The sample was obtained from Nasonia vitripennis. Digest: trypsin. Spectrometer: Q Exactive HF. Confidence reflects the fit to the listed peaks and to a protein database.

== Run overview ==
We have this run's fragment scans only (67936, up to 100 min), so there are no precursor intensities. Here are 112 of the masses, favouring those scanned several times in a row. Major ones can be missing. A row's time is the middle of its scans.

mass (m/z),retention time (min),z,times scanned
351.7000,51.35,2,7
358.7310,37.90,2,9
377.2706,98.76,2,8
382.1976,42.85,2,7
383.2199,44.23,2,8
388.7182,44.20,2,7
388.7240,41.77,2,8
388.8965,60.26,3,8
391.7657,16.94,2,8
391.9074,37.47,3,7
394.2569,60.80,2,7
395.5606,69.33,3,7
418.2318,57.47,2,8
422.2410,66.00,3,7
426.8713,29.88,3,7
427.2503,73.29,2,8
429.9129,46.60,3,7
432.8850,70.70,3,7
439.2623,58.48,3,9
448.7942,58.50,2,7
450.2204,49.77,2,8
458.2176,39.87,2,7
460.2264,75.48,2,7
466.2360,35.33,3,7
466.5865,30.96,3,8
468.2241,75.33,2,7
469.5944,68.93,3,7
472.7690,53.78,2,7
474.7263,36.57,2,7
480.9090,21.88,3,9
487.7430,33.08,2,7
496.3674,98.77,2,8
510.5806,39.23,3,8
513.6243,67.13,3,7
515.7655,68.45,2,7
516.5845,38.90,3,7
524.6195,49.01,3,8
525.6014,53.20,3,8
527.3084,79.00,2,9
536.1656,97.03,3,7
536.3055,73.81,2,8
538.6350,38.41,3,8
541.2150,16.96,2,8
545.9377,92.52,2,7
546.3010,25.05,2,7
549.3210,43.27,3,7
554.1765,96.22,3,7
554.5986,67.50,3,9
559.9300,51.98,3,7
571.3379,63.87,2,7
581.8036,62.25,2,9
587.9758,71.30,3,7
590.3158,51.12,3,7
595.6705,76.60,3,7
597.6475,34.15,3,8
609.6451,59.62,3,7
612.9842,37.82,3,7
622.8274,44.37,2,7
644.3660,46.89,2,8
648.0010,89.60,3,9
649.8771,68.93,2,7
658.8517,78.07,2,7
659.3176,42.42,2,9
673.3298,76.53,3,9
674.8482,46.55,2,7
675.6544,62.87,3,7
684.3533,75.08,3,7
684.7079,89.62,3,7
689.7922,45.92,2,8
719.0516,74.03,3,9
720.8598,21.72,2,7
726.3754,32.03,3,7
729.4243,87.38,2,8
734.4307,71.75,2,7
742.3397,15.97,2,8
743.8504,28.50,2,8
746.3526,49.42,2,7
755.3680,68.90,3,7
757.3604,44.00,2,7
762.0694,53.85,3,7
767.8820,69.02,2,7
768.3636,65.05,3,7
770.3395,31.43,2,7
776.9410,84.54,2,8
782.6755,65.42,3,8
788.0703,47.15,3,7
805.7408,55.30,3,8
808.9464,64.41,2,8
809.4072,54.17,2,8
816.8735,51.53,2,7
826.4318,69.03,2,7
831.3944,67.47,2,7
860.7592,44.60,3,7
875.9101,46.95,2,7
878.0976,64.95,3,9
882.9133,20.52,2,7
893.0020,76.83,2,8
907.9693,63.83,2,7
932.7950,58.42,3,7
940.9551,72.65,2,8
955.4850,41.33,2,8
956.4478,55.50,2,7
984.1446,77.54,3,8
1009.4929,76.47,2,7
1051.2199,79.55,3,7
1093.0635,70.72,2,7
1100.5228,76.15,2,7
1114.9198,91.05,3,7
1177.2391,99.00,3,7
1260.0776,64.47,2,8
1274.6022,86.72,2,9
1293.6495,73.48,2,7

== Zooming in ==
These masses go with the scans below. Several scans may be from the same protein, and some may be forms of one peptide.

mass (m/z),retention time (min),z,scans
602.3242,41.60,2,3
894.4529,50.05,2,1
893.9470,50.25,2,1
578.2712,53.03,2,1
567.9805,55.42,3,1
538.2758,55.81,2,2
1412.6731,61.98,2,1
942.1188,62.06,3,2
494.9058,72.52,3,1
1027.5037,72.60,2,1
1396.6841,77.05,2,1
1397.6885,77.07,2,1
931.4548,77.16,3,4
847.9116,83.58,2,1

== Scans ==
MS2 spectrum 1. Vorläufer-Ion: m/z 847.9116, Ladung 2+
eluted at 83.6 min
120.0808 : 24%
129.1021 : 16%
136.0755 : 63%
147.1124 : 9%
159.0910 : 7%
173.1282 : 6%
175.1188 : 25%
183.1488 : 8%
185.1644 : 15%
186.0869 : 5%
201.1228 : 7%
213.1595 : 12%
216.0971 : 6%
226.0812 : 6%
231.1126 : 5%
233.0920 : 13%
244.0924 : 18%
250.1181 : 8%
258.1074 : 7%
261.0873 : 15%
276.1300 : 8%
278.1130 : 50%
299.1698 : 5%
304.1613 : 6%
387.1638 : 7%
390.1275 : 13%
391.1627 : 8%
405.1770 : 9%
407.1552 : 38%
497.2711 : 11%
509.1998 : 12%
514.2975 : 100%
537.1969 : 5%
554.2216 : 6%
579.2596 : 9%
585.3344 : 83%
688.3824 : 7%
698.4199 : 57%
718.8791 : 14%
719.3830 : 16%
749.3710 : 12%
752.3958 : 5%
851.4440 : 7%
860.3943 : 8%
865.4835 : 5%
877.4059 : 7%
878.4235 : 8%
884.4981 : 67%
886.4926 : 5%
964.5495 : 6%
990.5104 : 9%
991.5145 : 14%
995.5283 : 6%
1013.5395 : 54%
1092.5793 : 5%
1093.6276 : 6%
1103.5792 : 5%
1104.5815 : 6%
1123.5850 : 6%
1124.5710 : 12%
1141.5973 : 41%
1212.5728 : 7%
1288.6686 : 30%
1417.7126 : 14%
Suggested sequence: YNEFQEWLAPIER, probability 99%
Peak identities:
120.08 immonium F
136.08 immonium Y
159.09 immonium W
175.12 y(1)+
216.10 internal NE-CO
226.08 internal NE-H2O
244.09 internal NE
250.12 a(2)+
258.11 internal QE
261.09 b(2)-NH3+
278.11 b(2)+
304.16 y(2)+
387.16 internal EFQ-H2O
390.13 b(3)-NH3+
391.16 internal NEF
405.18 internal EFQ
407.16 b(3)+
497.27 y(4)-NH3+
514.30 y(4)+
537.20 b(4)-NH3+
554.22 b(4)+
585.33 y(5)+
698.42 y(6)+
884.50 y(7)+
995.53 y(8)-H2O+
1013.54 y(8)+
1123.59 y(9)-H2O+
1124.57 y(9)-NH3+
1141.60 y(9)+
1288.67 y(10)+
1417.71 y(11)+

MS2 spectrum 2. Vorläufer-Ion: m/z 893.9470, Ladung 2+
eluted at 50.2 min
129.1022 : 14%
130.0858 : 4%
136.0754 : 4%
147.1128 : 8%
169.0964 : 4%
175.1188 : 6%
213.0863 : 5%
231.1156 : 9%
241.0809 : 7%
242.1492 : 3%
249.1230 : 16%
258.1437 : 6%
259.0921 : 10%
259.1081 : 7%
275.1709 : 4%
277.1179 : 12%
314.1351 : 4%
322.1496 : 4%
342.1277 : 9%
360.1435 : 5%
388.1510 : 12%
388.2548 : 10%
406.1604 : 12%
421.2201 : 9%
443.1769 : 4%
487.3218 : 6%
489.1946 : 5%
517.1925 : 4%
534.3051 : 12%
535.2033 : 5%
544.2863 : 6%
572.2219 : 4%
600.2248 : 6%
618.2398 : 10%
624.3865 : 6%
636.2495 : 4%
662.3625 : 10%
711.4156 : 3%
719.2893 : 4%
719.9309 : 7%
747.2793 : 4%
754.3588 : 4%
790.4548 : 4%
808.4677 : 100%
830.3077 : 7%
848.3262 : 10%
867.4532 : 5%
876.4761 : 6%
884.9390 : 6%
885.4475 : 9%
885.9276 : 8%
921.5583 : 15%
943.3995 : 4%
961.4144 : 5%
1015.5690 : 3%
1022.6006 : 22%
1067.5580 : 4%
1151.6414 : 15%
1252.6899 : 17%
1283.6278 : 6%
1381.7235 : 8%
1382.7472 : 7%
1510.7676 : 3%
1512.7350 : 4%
Suggested sequence: EFEETETIPSHVLQK, probability 99%
Peak identities:
129.10 y(1)-H2O+
130.09 y(1)-NH3+
147.11 y(1)+
241.08 internal EE-H2O
242.15 internal LQ
249.12 a(2)+
258.14 y(2)-NH3+
259.09 internal EE
259.11 b(2)-H2O+
275.17 y(2)+
277.12 b(2)+
322.15 internal PSH
388.15 b(3)-H2O+
388.25 y(3)+
406.16 b(3)+
421.22 internal PSHV
487.32 y(4)+
517.19 b(4)-H2O+
534.31 internal PSHVL
535.20 b(4)+
618.24 b(5)-H2O+
624.39 y(5)+
636.25 b(5)+
662.36 internal PSHVLQ
711.42 y(6)+
747.28 b(6)-H2O+
790.45 y(7)-H2O+
808.47 y(7)+
848.33 b(7)-H2O+
884.94 precursor-H2O++
885.45 precursor-H2O++ M+1
921.56 y(8)+
961.41 b(8)-H2O+
1022.60 y(9)+
1151.64 y(10)+
1252.69 y(11)+
1381.72 y(12)+
1510.77 y(13)+
1512.74 b(13)+

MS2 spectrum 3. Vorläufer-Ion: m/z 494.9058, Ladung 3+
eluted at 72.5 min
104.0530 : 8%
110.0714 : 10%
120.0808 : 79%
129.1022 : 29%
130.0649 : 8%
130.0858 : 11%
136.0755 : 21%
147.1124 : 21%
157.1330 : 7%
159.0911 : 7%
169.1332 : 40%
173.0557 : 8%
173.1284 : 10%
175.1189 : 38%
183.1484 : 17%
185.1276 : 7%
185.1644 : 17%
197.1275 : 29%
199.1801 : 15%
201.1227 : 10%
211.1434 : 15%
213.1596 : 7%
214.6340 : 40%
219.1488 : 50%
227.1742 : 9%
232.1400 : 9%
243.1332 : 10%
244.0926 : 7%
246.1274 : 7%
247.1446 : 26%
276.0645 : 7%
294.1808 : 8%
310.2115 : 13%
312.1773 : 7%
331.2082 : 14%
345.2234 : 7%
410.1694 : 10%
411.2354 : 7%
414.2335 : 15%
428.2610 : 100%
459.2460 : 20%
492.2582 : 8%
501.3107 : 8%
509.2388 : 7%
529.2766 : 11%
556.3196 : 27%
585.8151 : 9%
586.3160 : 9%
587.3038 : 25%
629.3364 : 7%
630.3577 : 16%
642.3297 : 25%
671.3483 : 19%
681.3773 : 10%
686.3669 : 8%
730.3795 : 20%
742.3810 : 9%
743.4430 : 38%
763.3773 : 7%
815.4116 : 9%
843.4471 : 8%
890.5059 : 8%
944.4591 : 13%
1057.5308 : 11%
Suggested sequence: VFFDMTADGAPVGR, probability 99%
Peak identities:
104.05 immonium M
120.08 immonium F
169.13 internal PV-CO
173.06 internal DG
175.12 y(1)+
197.13 internal PV
214.63 y(4)++
219.15 a(2)+
232.14 y(2)+
244.09 internal ADG
247.14 b(2)+
331.21 y(3)+
410.17 internal FFD
411.24 y(4)-NH3+
428.26 y(4)+
509.24 b(4)+
556.32 y(6)+
671.35 y(7)+
742.38 y(8)+
Further peaks fit a co-eluting peptide: LPVILEEVQFHR, 3+, precursor 493.95. Ions: b(2)+ 211.14, b(3)+ 310.21, y(2)+ 312.18, y(3)+ 459.25, y(4)+ 587.30, y(6)+ 815.41, y(7)+ 944.46

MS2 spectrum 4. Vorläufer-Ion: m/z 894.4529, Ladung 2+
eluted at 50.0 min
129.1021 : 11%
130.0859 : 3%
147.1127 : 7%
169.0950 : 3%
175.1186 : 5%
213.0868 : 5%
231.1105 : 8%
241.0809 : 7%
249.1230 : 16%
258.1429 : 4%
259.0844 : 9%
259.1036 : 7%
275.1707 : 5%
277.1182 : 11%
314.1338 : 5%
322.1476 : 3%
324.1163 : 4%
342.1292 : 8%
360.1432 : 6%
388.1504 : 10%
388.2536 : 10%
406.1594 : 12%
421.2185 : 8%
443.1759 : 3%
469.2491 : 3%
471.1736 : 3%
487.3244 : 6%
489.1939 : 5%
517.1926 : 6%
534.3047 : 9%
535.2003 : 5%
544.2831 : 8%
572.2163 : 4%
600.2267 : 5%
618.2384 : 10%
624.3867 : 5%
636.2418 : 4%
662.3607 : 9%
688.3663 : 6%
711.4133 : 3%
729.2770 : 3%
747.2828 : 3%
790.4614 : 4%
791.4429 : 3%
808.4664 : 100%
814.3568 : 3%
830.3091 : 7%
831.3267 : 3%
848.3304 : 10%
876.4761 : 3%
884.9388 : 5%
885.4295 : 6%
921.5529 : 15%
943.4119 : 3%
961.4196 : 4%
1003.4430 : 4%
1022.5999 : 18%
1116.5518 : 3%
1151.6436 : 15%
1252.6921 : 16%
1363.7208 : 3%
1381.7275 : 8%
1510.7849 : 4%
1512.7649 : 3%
Suggested sequence: EFEETETIPSHVLQK selected as M+1, probability 99%
Peak identities:
129.10 y(1)-H2O+
130.09 y(1)-NH3+
147.11 y(1)+
249.12 a(2)+
258.14 y(2)-NH3+
259.10 b(2)-H2O+
275.17 y(2)+
277.12 b(2)+
388.15 b(3)-H2O+
388.25 y(3)+
406.16 b(3)+
421.22 internal PSHV
487.32 y(4)+
517.19 b(4)-H2O+
534.30 internal PSHVL
535.20 b(4)+
618.24 b(5)-H2O+
624.39 y(5)+
636.24 b(5)+
662.36 internal PSHVLQ
711.41 y(6)+
747.28 b(6)-H2O+
790.46 y(7)-H2O+
791.44 y(7)-NH3+
808.47 y(7)+
848.33 b(7)-H2O+
884.94 precursor-H2O++
885.43 precursor-NH3++
921.55 y(8)+
961.42 b(8)-H2O+
1022.60 y(9)+
1151.64 y(10)+
1252.69 y(11)+
1363.72 y(12)-H2O+
1381.73 y(12)+
1510.78 y(13)+

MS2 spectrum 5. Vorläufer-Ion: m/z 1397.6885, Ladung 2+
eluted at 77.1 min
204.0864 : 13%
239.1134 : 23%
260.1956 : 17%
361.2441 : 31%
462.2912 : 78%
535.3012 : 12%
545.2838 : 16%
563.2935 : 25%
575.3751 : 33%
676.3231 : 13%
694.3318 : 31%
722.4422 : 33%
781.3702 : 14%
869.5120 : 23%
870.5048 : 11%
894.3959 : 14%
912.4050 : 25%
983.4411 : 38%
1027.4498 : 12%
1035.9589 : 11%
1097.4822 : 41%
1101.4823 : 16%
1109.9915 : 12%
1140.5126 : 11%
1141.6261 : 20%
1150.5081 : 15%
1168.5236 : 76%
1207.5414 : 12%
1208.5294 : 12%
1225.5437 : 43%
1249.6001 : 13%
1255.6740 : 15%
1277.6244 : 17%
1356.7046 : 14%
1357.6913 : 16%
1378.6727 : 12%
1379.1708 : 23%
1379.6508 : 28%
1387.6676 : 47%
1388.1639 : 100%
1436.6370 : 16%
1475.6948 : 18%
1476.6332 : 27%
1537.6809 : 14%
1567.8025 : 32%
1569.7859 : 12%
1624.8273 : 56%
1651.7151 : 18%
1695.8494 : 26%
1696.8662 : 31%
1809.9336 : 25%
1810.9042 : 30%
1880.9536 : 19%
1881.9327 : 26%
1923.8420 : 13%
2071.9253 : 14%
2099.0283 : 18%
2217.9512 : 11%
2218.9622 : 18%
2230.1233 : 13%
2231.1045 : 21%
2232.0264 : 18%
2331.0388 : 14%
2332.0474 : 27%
Suggested sequence: HTGPGIMSMANAGPNTNGSQFFITTIK selected as M+2, probability 99%
Peak identities:
239.11 b(2)+
260.20 y(2)+
361.24 y(3)+
462.29 y(4)+
535.30 a(6)+
545.28 b(6)-H2O+
563.29 b(6)+
575.38 y(5)+
676.32 b(7)-H2O+
694.33 b(7)+
722.44 y(6)+
781.37 b(8)+
869.51 y(7)+
894.40 b(9)-H2O+
912.41 b(9)+
983.44 b(10)+
1027.45 b(21)-NH3++
1035.96 b(21)++
1097.48 b(11)+
1141.63 y(10)+
1150.51 b(12)-H2O+
1168.52 b(12)+
1207.54 b(13)-H2O+
1208.53 b(13)-NH3+
1225.54 b(13)+
1255.67 y(11)+
1277.62 y(25)++
1356.70 y(12)+
1387.67 precursor-H2O++
1388.16 precursor-NH3++
1436.64 b(15)+
1537.68 b(16)+
1567.80 y(14)+
1624.83 y(15)+
1651.72 b(17)+
1695.85 y(16)+
1696.87 y(16)+ M+1
1880.95 y(18)+
1923.84 b(20)+
2099.03 y(20)+
2217.95 b(22)+
2218.96 b(22)+ M+1
2331.04 b(23)+
2332.05 b(23)+ M+1

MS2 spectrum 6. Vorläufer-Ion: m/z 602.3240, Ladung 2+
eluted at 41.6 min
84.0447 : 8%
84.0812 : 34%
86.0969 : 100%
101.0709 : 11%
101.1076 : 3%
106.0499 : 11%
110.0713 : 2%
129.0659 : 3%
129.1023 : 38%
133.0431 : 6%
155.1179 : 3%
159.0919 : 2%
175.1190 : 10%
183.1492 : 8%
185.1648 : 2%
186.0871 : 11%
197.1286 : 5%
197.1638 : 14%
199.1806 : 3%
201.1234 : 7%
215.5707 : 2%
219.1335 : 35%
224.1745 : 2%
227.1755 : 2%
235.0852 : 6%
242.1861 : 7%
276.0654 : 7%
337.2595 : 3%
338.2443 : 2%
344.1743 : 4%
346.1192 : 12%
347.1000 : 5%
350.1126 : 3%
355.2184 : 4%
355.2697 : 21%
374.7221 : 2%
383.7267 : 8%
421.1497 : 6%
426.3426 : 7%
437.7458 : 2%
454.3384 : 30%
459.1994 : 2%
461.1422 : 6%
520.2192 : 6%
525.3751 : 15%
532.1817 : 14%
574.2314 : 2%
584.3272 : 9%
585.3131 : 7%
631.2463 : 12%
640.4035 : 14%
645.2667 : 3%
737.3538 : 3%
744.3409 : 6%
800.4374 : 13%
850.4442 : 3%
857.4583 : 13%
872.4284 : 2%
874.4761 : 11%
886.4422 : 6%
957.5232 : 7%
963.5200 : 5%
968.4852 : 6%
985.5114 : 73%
Suggested sequence: KIIVADC(+57.02)GQLS, probability 99%
Peak identities:
84.04 immonium Q-NH3
84.08 immonium K-NH3
86.10 immonium L/I
101.07 immonium Q
101.11 a(1)+
106.05 y(1)+
133.04 immonium C(cam)
186.09 internal GQ
199.18 internal II-CO
201.12 y(2)-H2O+
219.13 y(2)+
224.17 b(2)-H2O+
227.18 internal II
242.19 b(2)+
276.07 internal DC(+57.02)
337.26 b(3)-H2O+
338.24 b(3)-NH3+
346.12 internal C(+57.02)GQ
347.10 internal ADC(+57.02)
355.27 b(3)+
426.34 a(4)+
454.34 b(4)+
459.20 internal C(+57.02)GQL
461.14 internal DC(+57.02)GQ
525.38 b(5)+
640.40 b(6)+
800.44 b(7)+
857.46 b(8)+
957.52 a(9)+
968.49 b(9)-NH3+
985.51 b(9)+

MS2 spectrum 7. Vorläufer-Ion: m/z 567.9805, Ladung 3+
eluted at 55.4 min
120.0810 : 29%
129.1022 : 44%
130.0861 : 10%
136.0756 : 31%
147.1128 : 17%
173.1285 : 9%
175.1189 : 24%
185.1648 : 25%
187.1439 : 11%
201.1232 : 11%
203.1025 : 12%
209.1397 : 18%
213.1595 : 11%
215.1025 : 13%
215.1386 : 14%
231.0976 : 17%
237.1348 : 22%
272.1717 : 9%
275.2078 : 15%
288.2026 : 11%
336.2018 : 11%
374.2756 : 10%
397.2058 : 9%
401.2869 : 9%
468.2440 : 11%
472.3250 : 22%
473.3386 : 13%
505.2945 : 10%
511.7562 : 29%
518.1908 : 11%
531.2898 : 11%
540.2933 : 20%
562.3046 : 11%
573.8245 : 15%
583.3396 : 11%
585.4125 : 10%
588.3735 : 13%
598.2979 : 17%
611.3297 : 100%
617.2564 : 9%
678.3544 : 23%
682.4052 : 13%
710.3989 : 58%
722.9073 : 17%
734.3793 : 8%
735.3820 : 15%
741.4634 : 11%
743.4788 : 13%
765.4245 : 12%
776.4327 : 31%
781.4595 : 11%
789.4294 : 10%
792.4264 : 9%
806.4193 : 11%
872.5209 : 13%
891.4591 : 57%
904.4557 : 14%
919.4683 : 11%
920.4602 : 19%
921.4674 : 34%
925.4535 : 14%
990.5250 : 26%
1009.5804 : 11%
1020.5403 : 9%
Suggested sequence: HVVFGAVVDGMDVVKK selected as M+2, probability 99%
Peak identities:
120.08 immonium F
129.10 y(1)-H2O+
130.09 y(1)-NH3+
147.11 y(1)+
209.14 a(2)+
237.13 b(2)+
275.21 y(2)+
336.20 b(3)+
374.28 y(3)+
540.29 b(5)+
588.37 y(5)+
611.33 b(6)+
682.41 a(7)+
710.40 b(7)+
776.43 y(7)+
891.46 y(8)+
990.53 y(9)+

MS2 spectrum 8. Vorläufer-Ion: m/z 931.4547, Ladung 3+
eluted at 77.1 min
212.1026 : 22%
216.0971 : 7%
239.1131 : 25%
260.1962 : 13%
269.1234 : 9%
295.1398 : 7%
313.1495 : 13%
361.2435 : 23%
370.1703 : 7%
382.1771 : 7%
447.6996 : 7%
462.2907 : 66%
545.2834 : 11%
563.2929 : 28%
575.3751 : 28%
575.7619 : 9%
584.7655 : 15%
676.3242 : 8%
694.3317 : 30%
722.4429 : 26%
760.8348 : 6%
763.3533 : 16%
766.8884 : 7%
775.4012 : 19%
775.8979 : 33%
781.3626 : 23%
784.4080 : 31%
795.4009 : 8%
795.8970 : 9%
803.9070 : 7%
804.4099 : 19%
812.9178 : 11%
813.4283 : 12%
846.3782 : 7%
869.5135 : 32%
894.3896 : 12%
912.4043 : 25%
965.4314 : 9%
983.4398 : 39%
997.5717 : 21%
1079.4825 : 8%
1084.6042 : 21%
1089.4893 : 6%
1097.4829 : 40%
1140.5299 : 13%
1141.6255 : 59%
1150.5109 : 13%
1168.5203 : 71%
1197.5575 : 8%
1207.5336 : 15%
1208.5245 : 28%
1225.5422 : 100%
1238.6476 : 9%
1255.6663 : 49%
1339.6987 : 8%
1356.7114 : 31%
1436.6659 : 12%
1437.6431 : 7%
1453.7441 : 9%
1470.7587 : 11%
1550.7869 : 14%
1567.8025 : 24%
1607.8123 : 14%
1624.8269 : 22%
Suggested sequence: HTGPGIMSMANAGPNTNGSQFFITTIK, probability 99%
Peak identities:
212.10 internal PN
216.10 internal NT
239.11 b(2)+
260.20 y(2)+
269.12 internal GPN
295.14 internal PNT-H2O
313.15 internal PNT
361.24 y(3)+
370.17 internal GPNT
382.18 b(8)-H2O++
447.70 b(9)-H2O++
462.29 y(4)+
545.28 b(6)-H2O+
563.29 b(6)+
575.38 y(5)+
575.76 b(12)-H2O++
584.77 b(12)++
676.32 b(7)-H2O+
694.33 b(7)+
722.44 y(6)+
760.83 b(16)-NH3++
763.35 b(8)-H2O+
775.40 y(14)-H2O++
775.90 y(14)-NH3++
781.36 b(8)+
784.41 y(14)++
803.91 y(15)-H2O++
804.41 y(15)-NH3++
812.92 y(15)++
869.51 y(7)+
894.39 b(9)-H2O+
912.40 b(9)+
965.43 b(10)-H2O+
983.44 b(10)+
997.57 y(8)+
1079.48 b(11)-H2O+
1084.60 y(9)+
1097.48 b(11)+
1140.53 a(12)+
1141.63 y(10)+
1150.51 b(12)-H2O+
1168.52 b(12)+
1207.53 b(13)-H2O+
1208.52 b(13)-NH3+
1225.54 b(13)+
1238.65 y(11)-NH3+
1255.67 y(11)+
1356.71 y(12)+
1470.76 y(13)+
1550.79 y(14)-NH3+
1567.80 y(14)+
1607.81 y(15)-NH3+
1624.83 y(15)+

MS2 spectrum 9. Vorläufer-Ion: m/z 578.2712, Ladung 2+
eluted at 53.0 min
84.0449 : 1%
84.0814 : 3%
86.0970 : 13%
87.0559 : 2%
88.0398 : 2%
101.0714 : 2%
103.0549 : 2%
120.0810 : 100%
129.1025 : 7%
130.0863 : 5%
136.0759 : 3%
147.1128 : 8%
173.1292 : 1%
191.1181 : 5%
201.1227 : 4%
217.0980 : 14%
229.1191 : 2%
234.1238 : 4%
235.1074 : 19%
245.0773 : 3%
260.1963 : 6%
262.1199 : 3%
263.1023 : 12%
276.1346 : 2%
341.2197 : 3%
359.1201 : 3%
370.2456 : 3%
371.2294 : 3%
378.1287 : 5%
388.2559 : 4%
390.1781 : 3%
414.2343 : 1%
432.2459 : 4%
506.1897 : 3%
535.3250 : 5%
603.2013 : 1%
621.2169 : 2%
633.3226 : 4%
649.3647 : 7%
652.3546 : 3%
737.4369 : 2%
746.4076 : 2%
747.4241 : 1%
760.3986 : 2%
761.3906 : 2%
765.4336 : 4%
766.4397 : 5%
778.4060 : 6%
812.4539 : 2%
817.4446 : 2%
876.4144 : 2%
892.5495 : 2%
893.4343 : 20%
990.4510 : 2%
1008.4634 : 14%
Suggested sequence: FDDENFQLK, probability 99%
Peak identities:
84.04 immonium E-H2O
84.08 immonium K-NH3
86.10 immonium L/I
87.06 immonium N
88.04 immonium D
101.07 immonium Q
120.08 immonium F
129.10 y(1)-H2O+
130.09 y(1)-NH3+
147.11 y(1)+
234.12 internal NF-CO
235.11 a(2)+
245.08 internal DE
260.20 y(2)+
262.12 internal NF
263.10 b(2)+
276.13 internal FQ
359.12 internal DEN
370.25 y(3)-H2O+
371.23 y(3)-NH3+
378.13 b(3)+
388.26 y(3)+
390.18 internal NFQ
506.19 internal DENF
535.33 y(4)+
603.20 b(5)-H2O+
621.22 b(5)+
649.36 y(5)+
760.40 y(6)-H2O+
778.41 y(6)+
876.41 y(7)-NH3+
893.43 y(7)+
990.45 y(8)-H2O+
1008.46 y(8)+

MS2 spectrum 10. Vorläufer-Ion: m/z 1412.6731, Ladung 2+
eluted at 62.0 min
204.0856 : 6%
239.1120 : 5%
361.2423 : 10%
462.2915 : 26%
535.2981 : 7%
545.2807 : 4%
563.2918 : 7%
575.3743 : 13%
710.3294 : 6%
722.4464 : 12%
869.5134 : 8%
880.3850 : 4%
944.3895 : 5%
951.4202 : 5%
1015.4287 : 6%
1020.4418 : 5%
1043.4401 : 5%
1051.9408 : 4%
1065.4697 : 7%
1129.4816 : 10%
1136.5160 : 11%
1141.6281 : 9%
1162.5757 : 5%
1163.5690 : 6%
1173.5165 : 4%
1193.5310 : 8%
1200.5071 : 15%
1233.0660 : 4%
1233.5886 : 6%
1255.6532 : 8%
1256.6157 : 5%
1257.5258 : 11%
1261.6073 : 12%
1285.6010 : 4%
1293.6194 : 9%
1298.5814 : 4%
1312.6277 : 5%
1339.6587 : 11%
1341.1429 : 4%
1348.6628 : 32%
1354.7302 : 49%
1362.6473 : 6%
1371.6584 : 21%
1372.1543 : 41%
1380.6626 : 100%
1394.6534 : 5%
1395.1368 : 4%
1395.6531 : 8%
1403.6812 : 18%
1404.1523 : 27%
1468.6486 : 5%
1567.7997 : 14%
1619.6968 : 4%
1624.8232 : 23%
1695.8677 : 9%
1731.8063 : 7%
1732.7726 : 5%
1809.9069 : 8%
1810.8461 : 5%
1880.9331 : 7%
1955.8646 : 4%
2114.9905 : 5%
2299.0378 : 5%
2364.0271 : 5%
Relative to scan 8, the neutral mass is about 31.99 Da heavier. Recurring here: scan 8's y(4)+, y(5)+, y(6)+, y(7)+, y(10)+, y(11)+, y(14)+ and y(15)+. Moved by the same mass: scan 8's b(9)+ to 944.39, b(10)+ to 1015.43, b(11)+ to 1129.48, b(12)+ to 1200.51, b(13)+ to 1257.53.
Suggested sequence: HTGPGIM(+15.99)SM(+15.99)ANAGPNTNGSQFFITTIK, probability 99%
Peak identities:
239.11 b(2)+
361.24 y(3)+
462.29 y(4)+
535.30 a(6)+
545.28 b(6)-H2O+
563.29 b(6)+
575.37 y(5)+
710.33 b(7)+
722.45 y(6)+
869.51 y(7)+
944.39 b(9)+
1015.43 b(10)+
1043.44 b(21)-NH3++
1051.94 b(21)++
1065.47 b(11)-CH4SO+
1129.48 b(11)+
1136.52 b(12)-CH4SO+
1141.63 y(10)+
1173.52 b(23)-NH3++
1193.53 b(13)-CH4SO+
1200.51 b(12)+
1255.65 y(11)+
1256.62 y(24)-NH3++
1257.53 b(13)+
1293.62 y(25)++
1380.66 precursor-CH4SO++
1403.68 precursor-H2O++
1404.15 precursor-NH3++
1468.65 b(15)+
1567.80 y(14)+
1624.82 y(15)+
1695.87 y(16)+
1809.91 y(17)+
1880.93 y(18)+
1955.86 b(20)+
2114.99 y(20)+
2299.04 b(23)-CH4SO+

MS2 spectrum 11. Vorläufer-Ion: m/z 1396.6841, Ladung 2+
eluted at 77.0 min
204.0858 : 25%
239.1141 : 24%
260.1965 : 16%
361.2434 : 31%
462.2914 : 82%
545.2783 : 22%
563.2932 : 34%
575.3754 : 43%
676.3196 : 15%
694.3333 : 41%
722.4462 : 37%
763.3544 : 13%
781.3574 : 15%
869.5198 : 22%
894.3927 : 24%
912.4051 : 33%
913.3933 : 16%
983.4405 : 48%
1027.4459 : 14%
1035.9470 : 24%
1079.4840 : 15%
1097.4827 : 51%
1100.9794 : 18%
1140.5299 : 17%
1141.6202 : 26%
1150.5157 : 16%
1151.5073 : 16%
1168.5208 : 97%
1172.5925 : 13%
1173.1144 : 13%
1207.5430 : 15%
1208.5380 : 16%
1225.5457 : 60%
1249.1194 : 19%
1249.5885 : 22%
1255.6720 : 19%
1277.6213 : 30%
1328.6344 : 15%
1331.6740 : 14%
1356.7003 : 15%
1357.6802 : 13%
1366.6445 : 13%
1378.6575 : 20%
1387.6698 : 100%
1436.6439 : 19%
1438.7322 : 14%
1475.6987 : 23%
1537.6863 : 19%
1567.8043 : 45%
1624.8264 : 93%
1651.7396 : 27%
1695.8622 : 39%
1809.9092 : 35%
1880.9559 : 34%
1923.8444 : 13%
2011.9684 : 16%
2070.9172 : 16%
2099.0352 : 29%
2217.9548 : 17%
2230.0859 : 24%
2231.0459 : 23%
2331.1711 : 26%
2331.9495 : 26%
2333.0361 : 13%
Same neutral mass as scan 8, in a different charge state and at about the same time. Recurring here: that scan's y(5)+, y(6)+, y(7)+, y(10)+, y(11)+, y(12)+, y(14)+ and y(15)+.
Suggested sequence: HTGPGIMSMANAGPNTNGSQFFITTIK, probability 99%
Peak identities:
239.11 b(2)+
260.20 y(2)+
361.24 y(3)+
462.29 y(4)+
545.28 b(6)-H2O+
563.29 b(6)+
575.38 y(5)+
676.32 b(7)-H2O+
694.33 b(7)+
722.45 y(6)+
763.35 b(8)-H2O+
781.36 b(8)+
869.52 y(7)+
894.39 b(9)-H2O+
912.41 b(9)+
983.44 b(10)+
1027.45 b(21)-NH3++
1035.95 b(21)++
1079.48 b(11)-H2O+
1097.48 b(11)+
1100.98 b(22)-NH3++
1140.53 a(12)+
1141.62 y(10)+
1150.52 b(12)-H2O+
1151.51 b(12)-NH3+
1168.52 b(12)+
1207.54 b(13)-H2O+
1208.54 b(13)-NH3+
1225.55 b(13)+
1249.12 y(24)++
1255.67 y(11)+
1277.62 y(25)++
1356.70 y(12)+
1387.67 precursor-H2O++
1436.64 b(15)+
1537.69 b(16)+
1567.80 y(14)+
1624.83 y(15)+
1651.74 b(17)+
1695.86 y(16)+
1809.91 y(17)+
1880.96 y(18)+
1923.84 b(20)+
2011.97 y(19)+
2070.92 b(21)+
2099.04 y(20)+
2217.95 b(22)+
2230.09 y(21)+

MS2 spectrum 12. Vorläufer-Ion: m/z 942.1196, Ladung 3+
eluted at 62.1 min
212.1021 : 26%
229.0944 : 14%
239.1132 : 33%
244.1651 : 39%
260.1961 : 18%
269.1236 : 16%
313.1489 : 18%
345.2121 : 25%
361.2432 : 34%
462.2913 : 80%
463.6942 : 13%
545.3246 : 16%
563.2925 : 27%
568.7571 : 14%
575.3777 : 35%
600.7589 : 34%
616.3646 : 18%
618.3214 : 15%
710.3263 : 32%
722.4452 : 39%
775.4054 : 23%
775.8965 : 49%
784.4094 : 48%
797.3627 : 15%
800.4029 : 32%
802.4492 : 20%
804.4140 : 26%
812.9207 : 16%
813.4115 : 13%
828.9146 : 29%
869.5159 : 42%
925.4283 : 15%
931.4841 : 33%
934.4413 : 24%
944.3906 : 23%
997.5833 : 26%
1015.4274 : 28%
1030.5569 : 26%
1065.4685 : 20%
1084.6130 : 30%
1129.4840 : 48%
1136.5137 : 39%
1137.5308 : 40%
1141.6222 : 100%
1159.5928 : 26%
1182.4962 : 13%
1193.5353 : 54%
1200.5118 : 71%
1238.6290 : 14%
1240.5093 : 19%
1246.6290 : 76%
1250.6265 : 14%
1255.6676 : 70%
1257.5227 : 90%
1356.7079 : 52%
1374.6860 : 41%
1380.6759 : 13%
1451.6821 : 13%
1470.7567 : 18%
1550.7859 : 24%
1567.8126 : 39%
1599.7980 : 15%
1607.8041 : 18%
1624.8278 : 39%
Same neutral mass as scan 10, in a different charge state and at about the same time. The peaks in common include scan 10's y(4)+, y(5)+, y(6)+, y(7)+, y(10)+, y(11)+, y(14)+ and y(15)+.
Suggested sequence: HTGPGIM(+15.99)SM(+15.99)ANAGPNTNGSQFFITTIK, probability 99%
Peak identities:
212.10 internal PN
239.11 b(2)+
260.20 y(2)+
269.12 internal GPN
313.15 internal PNT
361.24 y(3)+
462.29 y(4)+
463.69 b(9)-H2O++
563.29 b(6)+
575.38 y(5)+
600.76 b(12)++
710.33 b(7)+
722.45 y(6)+
775.41 y(14)-H2O++
775.90 y(14)-NH3++
784.41 y(14)++
797.36 b(8)+
804.41 y(15)-NH3++
812.92 y(15)++
869.52 y(7)+
944.39 b(9)+
997.58 y(8)+
1015.43 b(10)+
1084.61 y(9)+
1129.48 b(11)+
1136.51 b(12)-CH4SO+
1141.62 y(10)+
1182.50 b(12)-H2O+
1193.54 b(13)-CH4SO+
1200.51 b(12)+
1238.63 y(11)-NH3+
1240.51 b(13)-NH3+
1255.67 y(11)+
1257.52 b(13)+
1356.71 y(12)+
1470.76 y(13)+
1550.79 y(14)-NH3+
1567.81 y(14)+
1607.80 y(15)-NH3+
1624.83 y(15)+

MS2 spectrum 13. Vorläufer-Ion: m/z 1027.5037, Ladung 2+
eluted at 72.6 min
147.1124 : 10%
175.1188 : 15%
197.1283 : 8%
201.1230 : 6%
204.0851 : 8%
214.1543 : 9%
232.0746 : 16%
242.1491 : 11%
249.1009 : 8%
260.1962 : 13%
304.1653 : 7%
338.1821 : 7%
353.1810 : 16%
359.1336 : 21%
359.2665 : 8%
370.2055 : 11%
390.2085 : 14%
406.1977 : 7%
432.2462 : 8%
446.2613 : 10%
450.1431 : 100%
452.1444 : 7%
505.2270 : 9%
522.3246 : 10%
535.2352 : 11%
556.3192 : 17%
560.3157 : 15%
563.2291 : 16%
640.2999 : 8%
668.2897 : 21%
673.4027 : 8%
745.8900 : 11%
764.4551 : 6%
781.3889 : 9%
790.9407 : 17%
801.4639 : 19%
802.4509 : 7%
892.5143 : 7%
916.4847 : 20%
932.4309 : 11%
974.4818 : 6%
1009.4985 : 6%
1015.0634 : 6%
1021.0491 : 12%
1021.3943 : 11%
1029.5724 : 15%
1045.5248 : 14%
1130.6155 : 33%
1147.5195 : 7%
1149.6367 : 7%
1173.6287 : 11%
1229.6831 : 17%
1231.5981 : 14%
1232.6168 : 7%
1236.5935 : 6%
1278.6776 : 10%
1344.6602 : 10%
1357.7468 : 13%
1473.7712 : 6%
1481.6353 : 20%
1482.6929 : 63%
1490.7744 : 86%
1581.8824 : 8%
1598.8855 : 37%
Suggested sequence: M(+15.99)GLPRVFFDMTADGAPVGR selected as M+1, probability 60%
Peak identities:
175.12 y(1)+
556.32 y(6)+
974.48 y(10)+
1482.69 y(14)+

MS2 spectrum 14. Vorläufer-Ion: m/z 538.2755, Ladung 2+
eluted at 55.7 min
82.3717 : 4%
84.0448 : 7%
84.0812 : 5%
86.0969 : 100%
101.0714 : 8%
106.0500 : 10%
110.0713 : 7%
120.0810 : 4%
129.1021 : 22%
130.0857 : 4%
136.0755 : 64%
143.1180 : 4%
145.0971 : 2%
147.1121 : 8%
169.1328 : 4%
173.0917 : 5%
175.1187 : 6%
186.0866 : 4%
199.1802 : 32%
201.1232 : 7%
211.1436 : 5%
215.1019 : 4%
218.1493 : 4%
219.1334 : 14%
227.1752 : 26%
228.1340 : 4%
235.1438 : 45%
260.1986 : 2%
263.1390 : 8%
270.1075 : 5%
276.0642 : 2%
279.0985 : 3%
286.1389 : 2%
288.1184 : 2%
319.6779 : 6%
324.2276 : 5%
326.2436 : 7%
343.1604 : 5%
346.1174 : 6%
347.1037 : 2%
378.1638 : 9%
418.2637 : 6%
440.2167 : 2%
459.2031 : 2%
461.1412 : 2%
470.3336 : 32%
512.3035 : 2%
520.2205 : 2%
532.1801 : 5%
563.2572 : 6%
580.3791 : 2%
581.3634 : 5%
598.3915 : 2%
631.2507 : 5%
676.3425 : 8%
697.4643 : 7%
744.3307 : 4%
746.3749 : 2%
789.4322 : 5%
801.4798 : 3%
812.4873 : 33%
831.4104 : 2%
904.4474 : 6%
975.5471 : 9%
Relative to scan 6, this peptide measures about 128.10 Da lighter. The peaks in common include that scan's y(1)+ and y(2)+. Moved by the same mass: scan 6's b(3)+ to 227.18 (b(2)+ here), b(4)+ to 326.24 (b(3)+ here), b(6)+ to 512.30 (b(5)+ here).
Suggested sequence: IIVADC(+57.02)GQLS, probability 99%
Peak identities:
84.04 immonium Q-NH3
86.10 immonium L/I
101.07 immonium Q
106.05 y(1)+
199.18 a(2)+
201.12 y(2)-H2O+
219.13 y(2)+
227.18 b(2)+
286.14 internal VAD
326.24 b(3)+
346.12 internal C(+57.02)GQ
347.10 internal ADC(+57.02)
459.20 internal C(+57.02)GQL
461.14 internal DC(+57.02)GQ
512.30 b(5)+

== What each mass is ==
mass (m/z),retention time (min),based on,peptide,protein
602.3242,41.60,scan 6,KIIVADC(+57.02)GQLS,Peptidyl-prolyl cis-trans isomerase (K7IM71)
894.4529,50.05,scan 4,EFEETETIPSHVLQK selected as M+1,"Acyl-CoA dehydrogenase family member 9, mitochondrial (A0A7M7QD09)"
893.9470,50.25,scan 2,EFEETETIPSHVLQK,"Acyl-CoA dehydrogenase family member 9, mitochondrial (A0A7M7QD09)"
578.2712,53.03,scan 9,FDDENFQLK,Peptidyl-prolyl cis-trans isomerase (K7IM71)
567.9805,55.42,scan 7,HVVFGAVVDGMDVVKK selected as M+2,Peptidyl-prolyl cis-trans isomerase (K7IM71)
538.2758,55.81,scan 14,IIVADC(+57.02)GQLS,Peptidyl-prolyl cis-trans isomerase (K7IM71)
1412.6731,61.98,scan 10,HTGPGIM(+15.99)SM(+15.99)ANAGPNTNGSQFFITTIK,Peptidyl-prolyl cis-trans isomerase (K7IM71)
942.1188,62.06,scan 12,HTGPGIM(+15.99)SM(+15.99)ANAGPNTNGSQFFITTIK,Peptidyl-prolyl cis-trans isomerase (K7IM71)
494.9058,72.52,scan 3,VFFDMTADGAPVGR,Peptidyl-prolyl cis-trans isomerase (K7IM71)
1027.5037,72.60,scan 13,M(+15.99)GLPRVFFDMTADGAPVGR selected as M+1 (uncertain),"Peptidyl-prolyl cis-trans isomerase (K7IM71), if the peptide is right"
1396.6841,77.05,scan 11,HTGPGIMSMANAGPNTNGSQFFITTIK,Peptidyl-prolyl cis-trans isomerase (K7IM71)
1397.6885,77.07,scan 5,HTGPGIMSMANAGPNTNGSQFFITTIK selected as M+2,Peptidyl-prolyl cis-trans isomerase (K7IM71)
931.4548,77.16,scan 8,HTGPGIMSMANAGPNTNGSQFFITTIK,Peptidyl-prolyl cis-trans isomerase (K7IM71)
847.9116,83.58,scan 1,YNEFQEWLAPIER,"Acyl-CoA dehydrogenase family member 9, mitochondrial (A0A7M7QD09)"

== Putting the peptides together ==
- Scans 1, 2 and 4: 2 peptides of Acyl-CoA dehydrogenase family member 9, mitochondrial (A0A7M7QD09). These scans cover residues 82-94 and 103-117 of its 633 residues.
- Scans 3, 5, 6, 7, 8, 9, 10, 11, 12 and 14: 6 peptides of Peptidyl-prolyl cis-trans isomerase (100114083, K7IM71). These scans cover residues 6-19, 83-118, 126-141 and 155-165 of its 165 residues. Scan 13 may belong here too.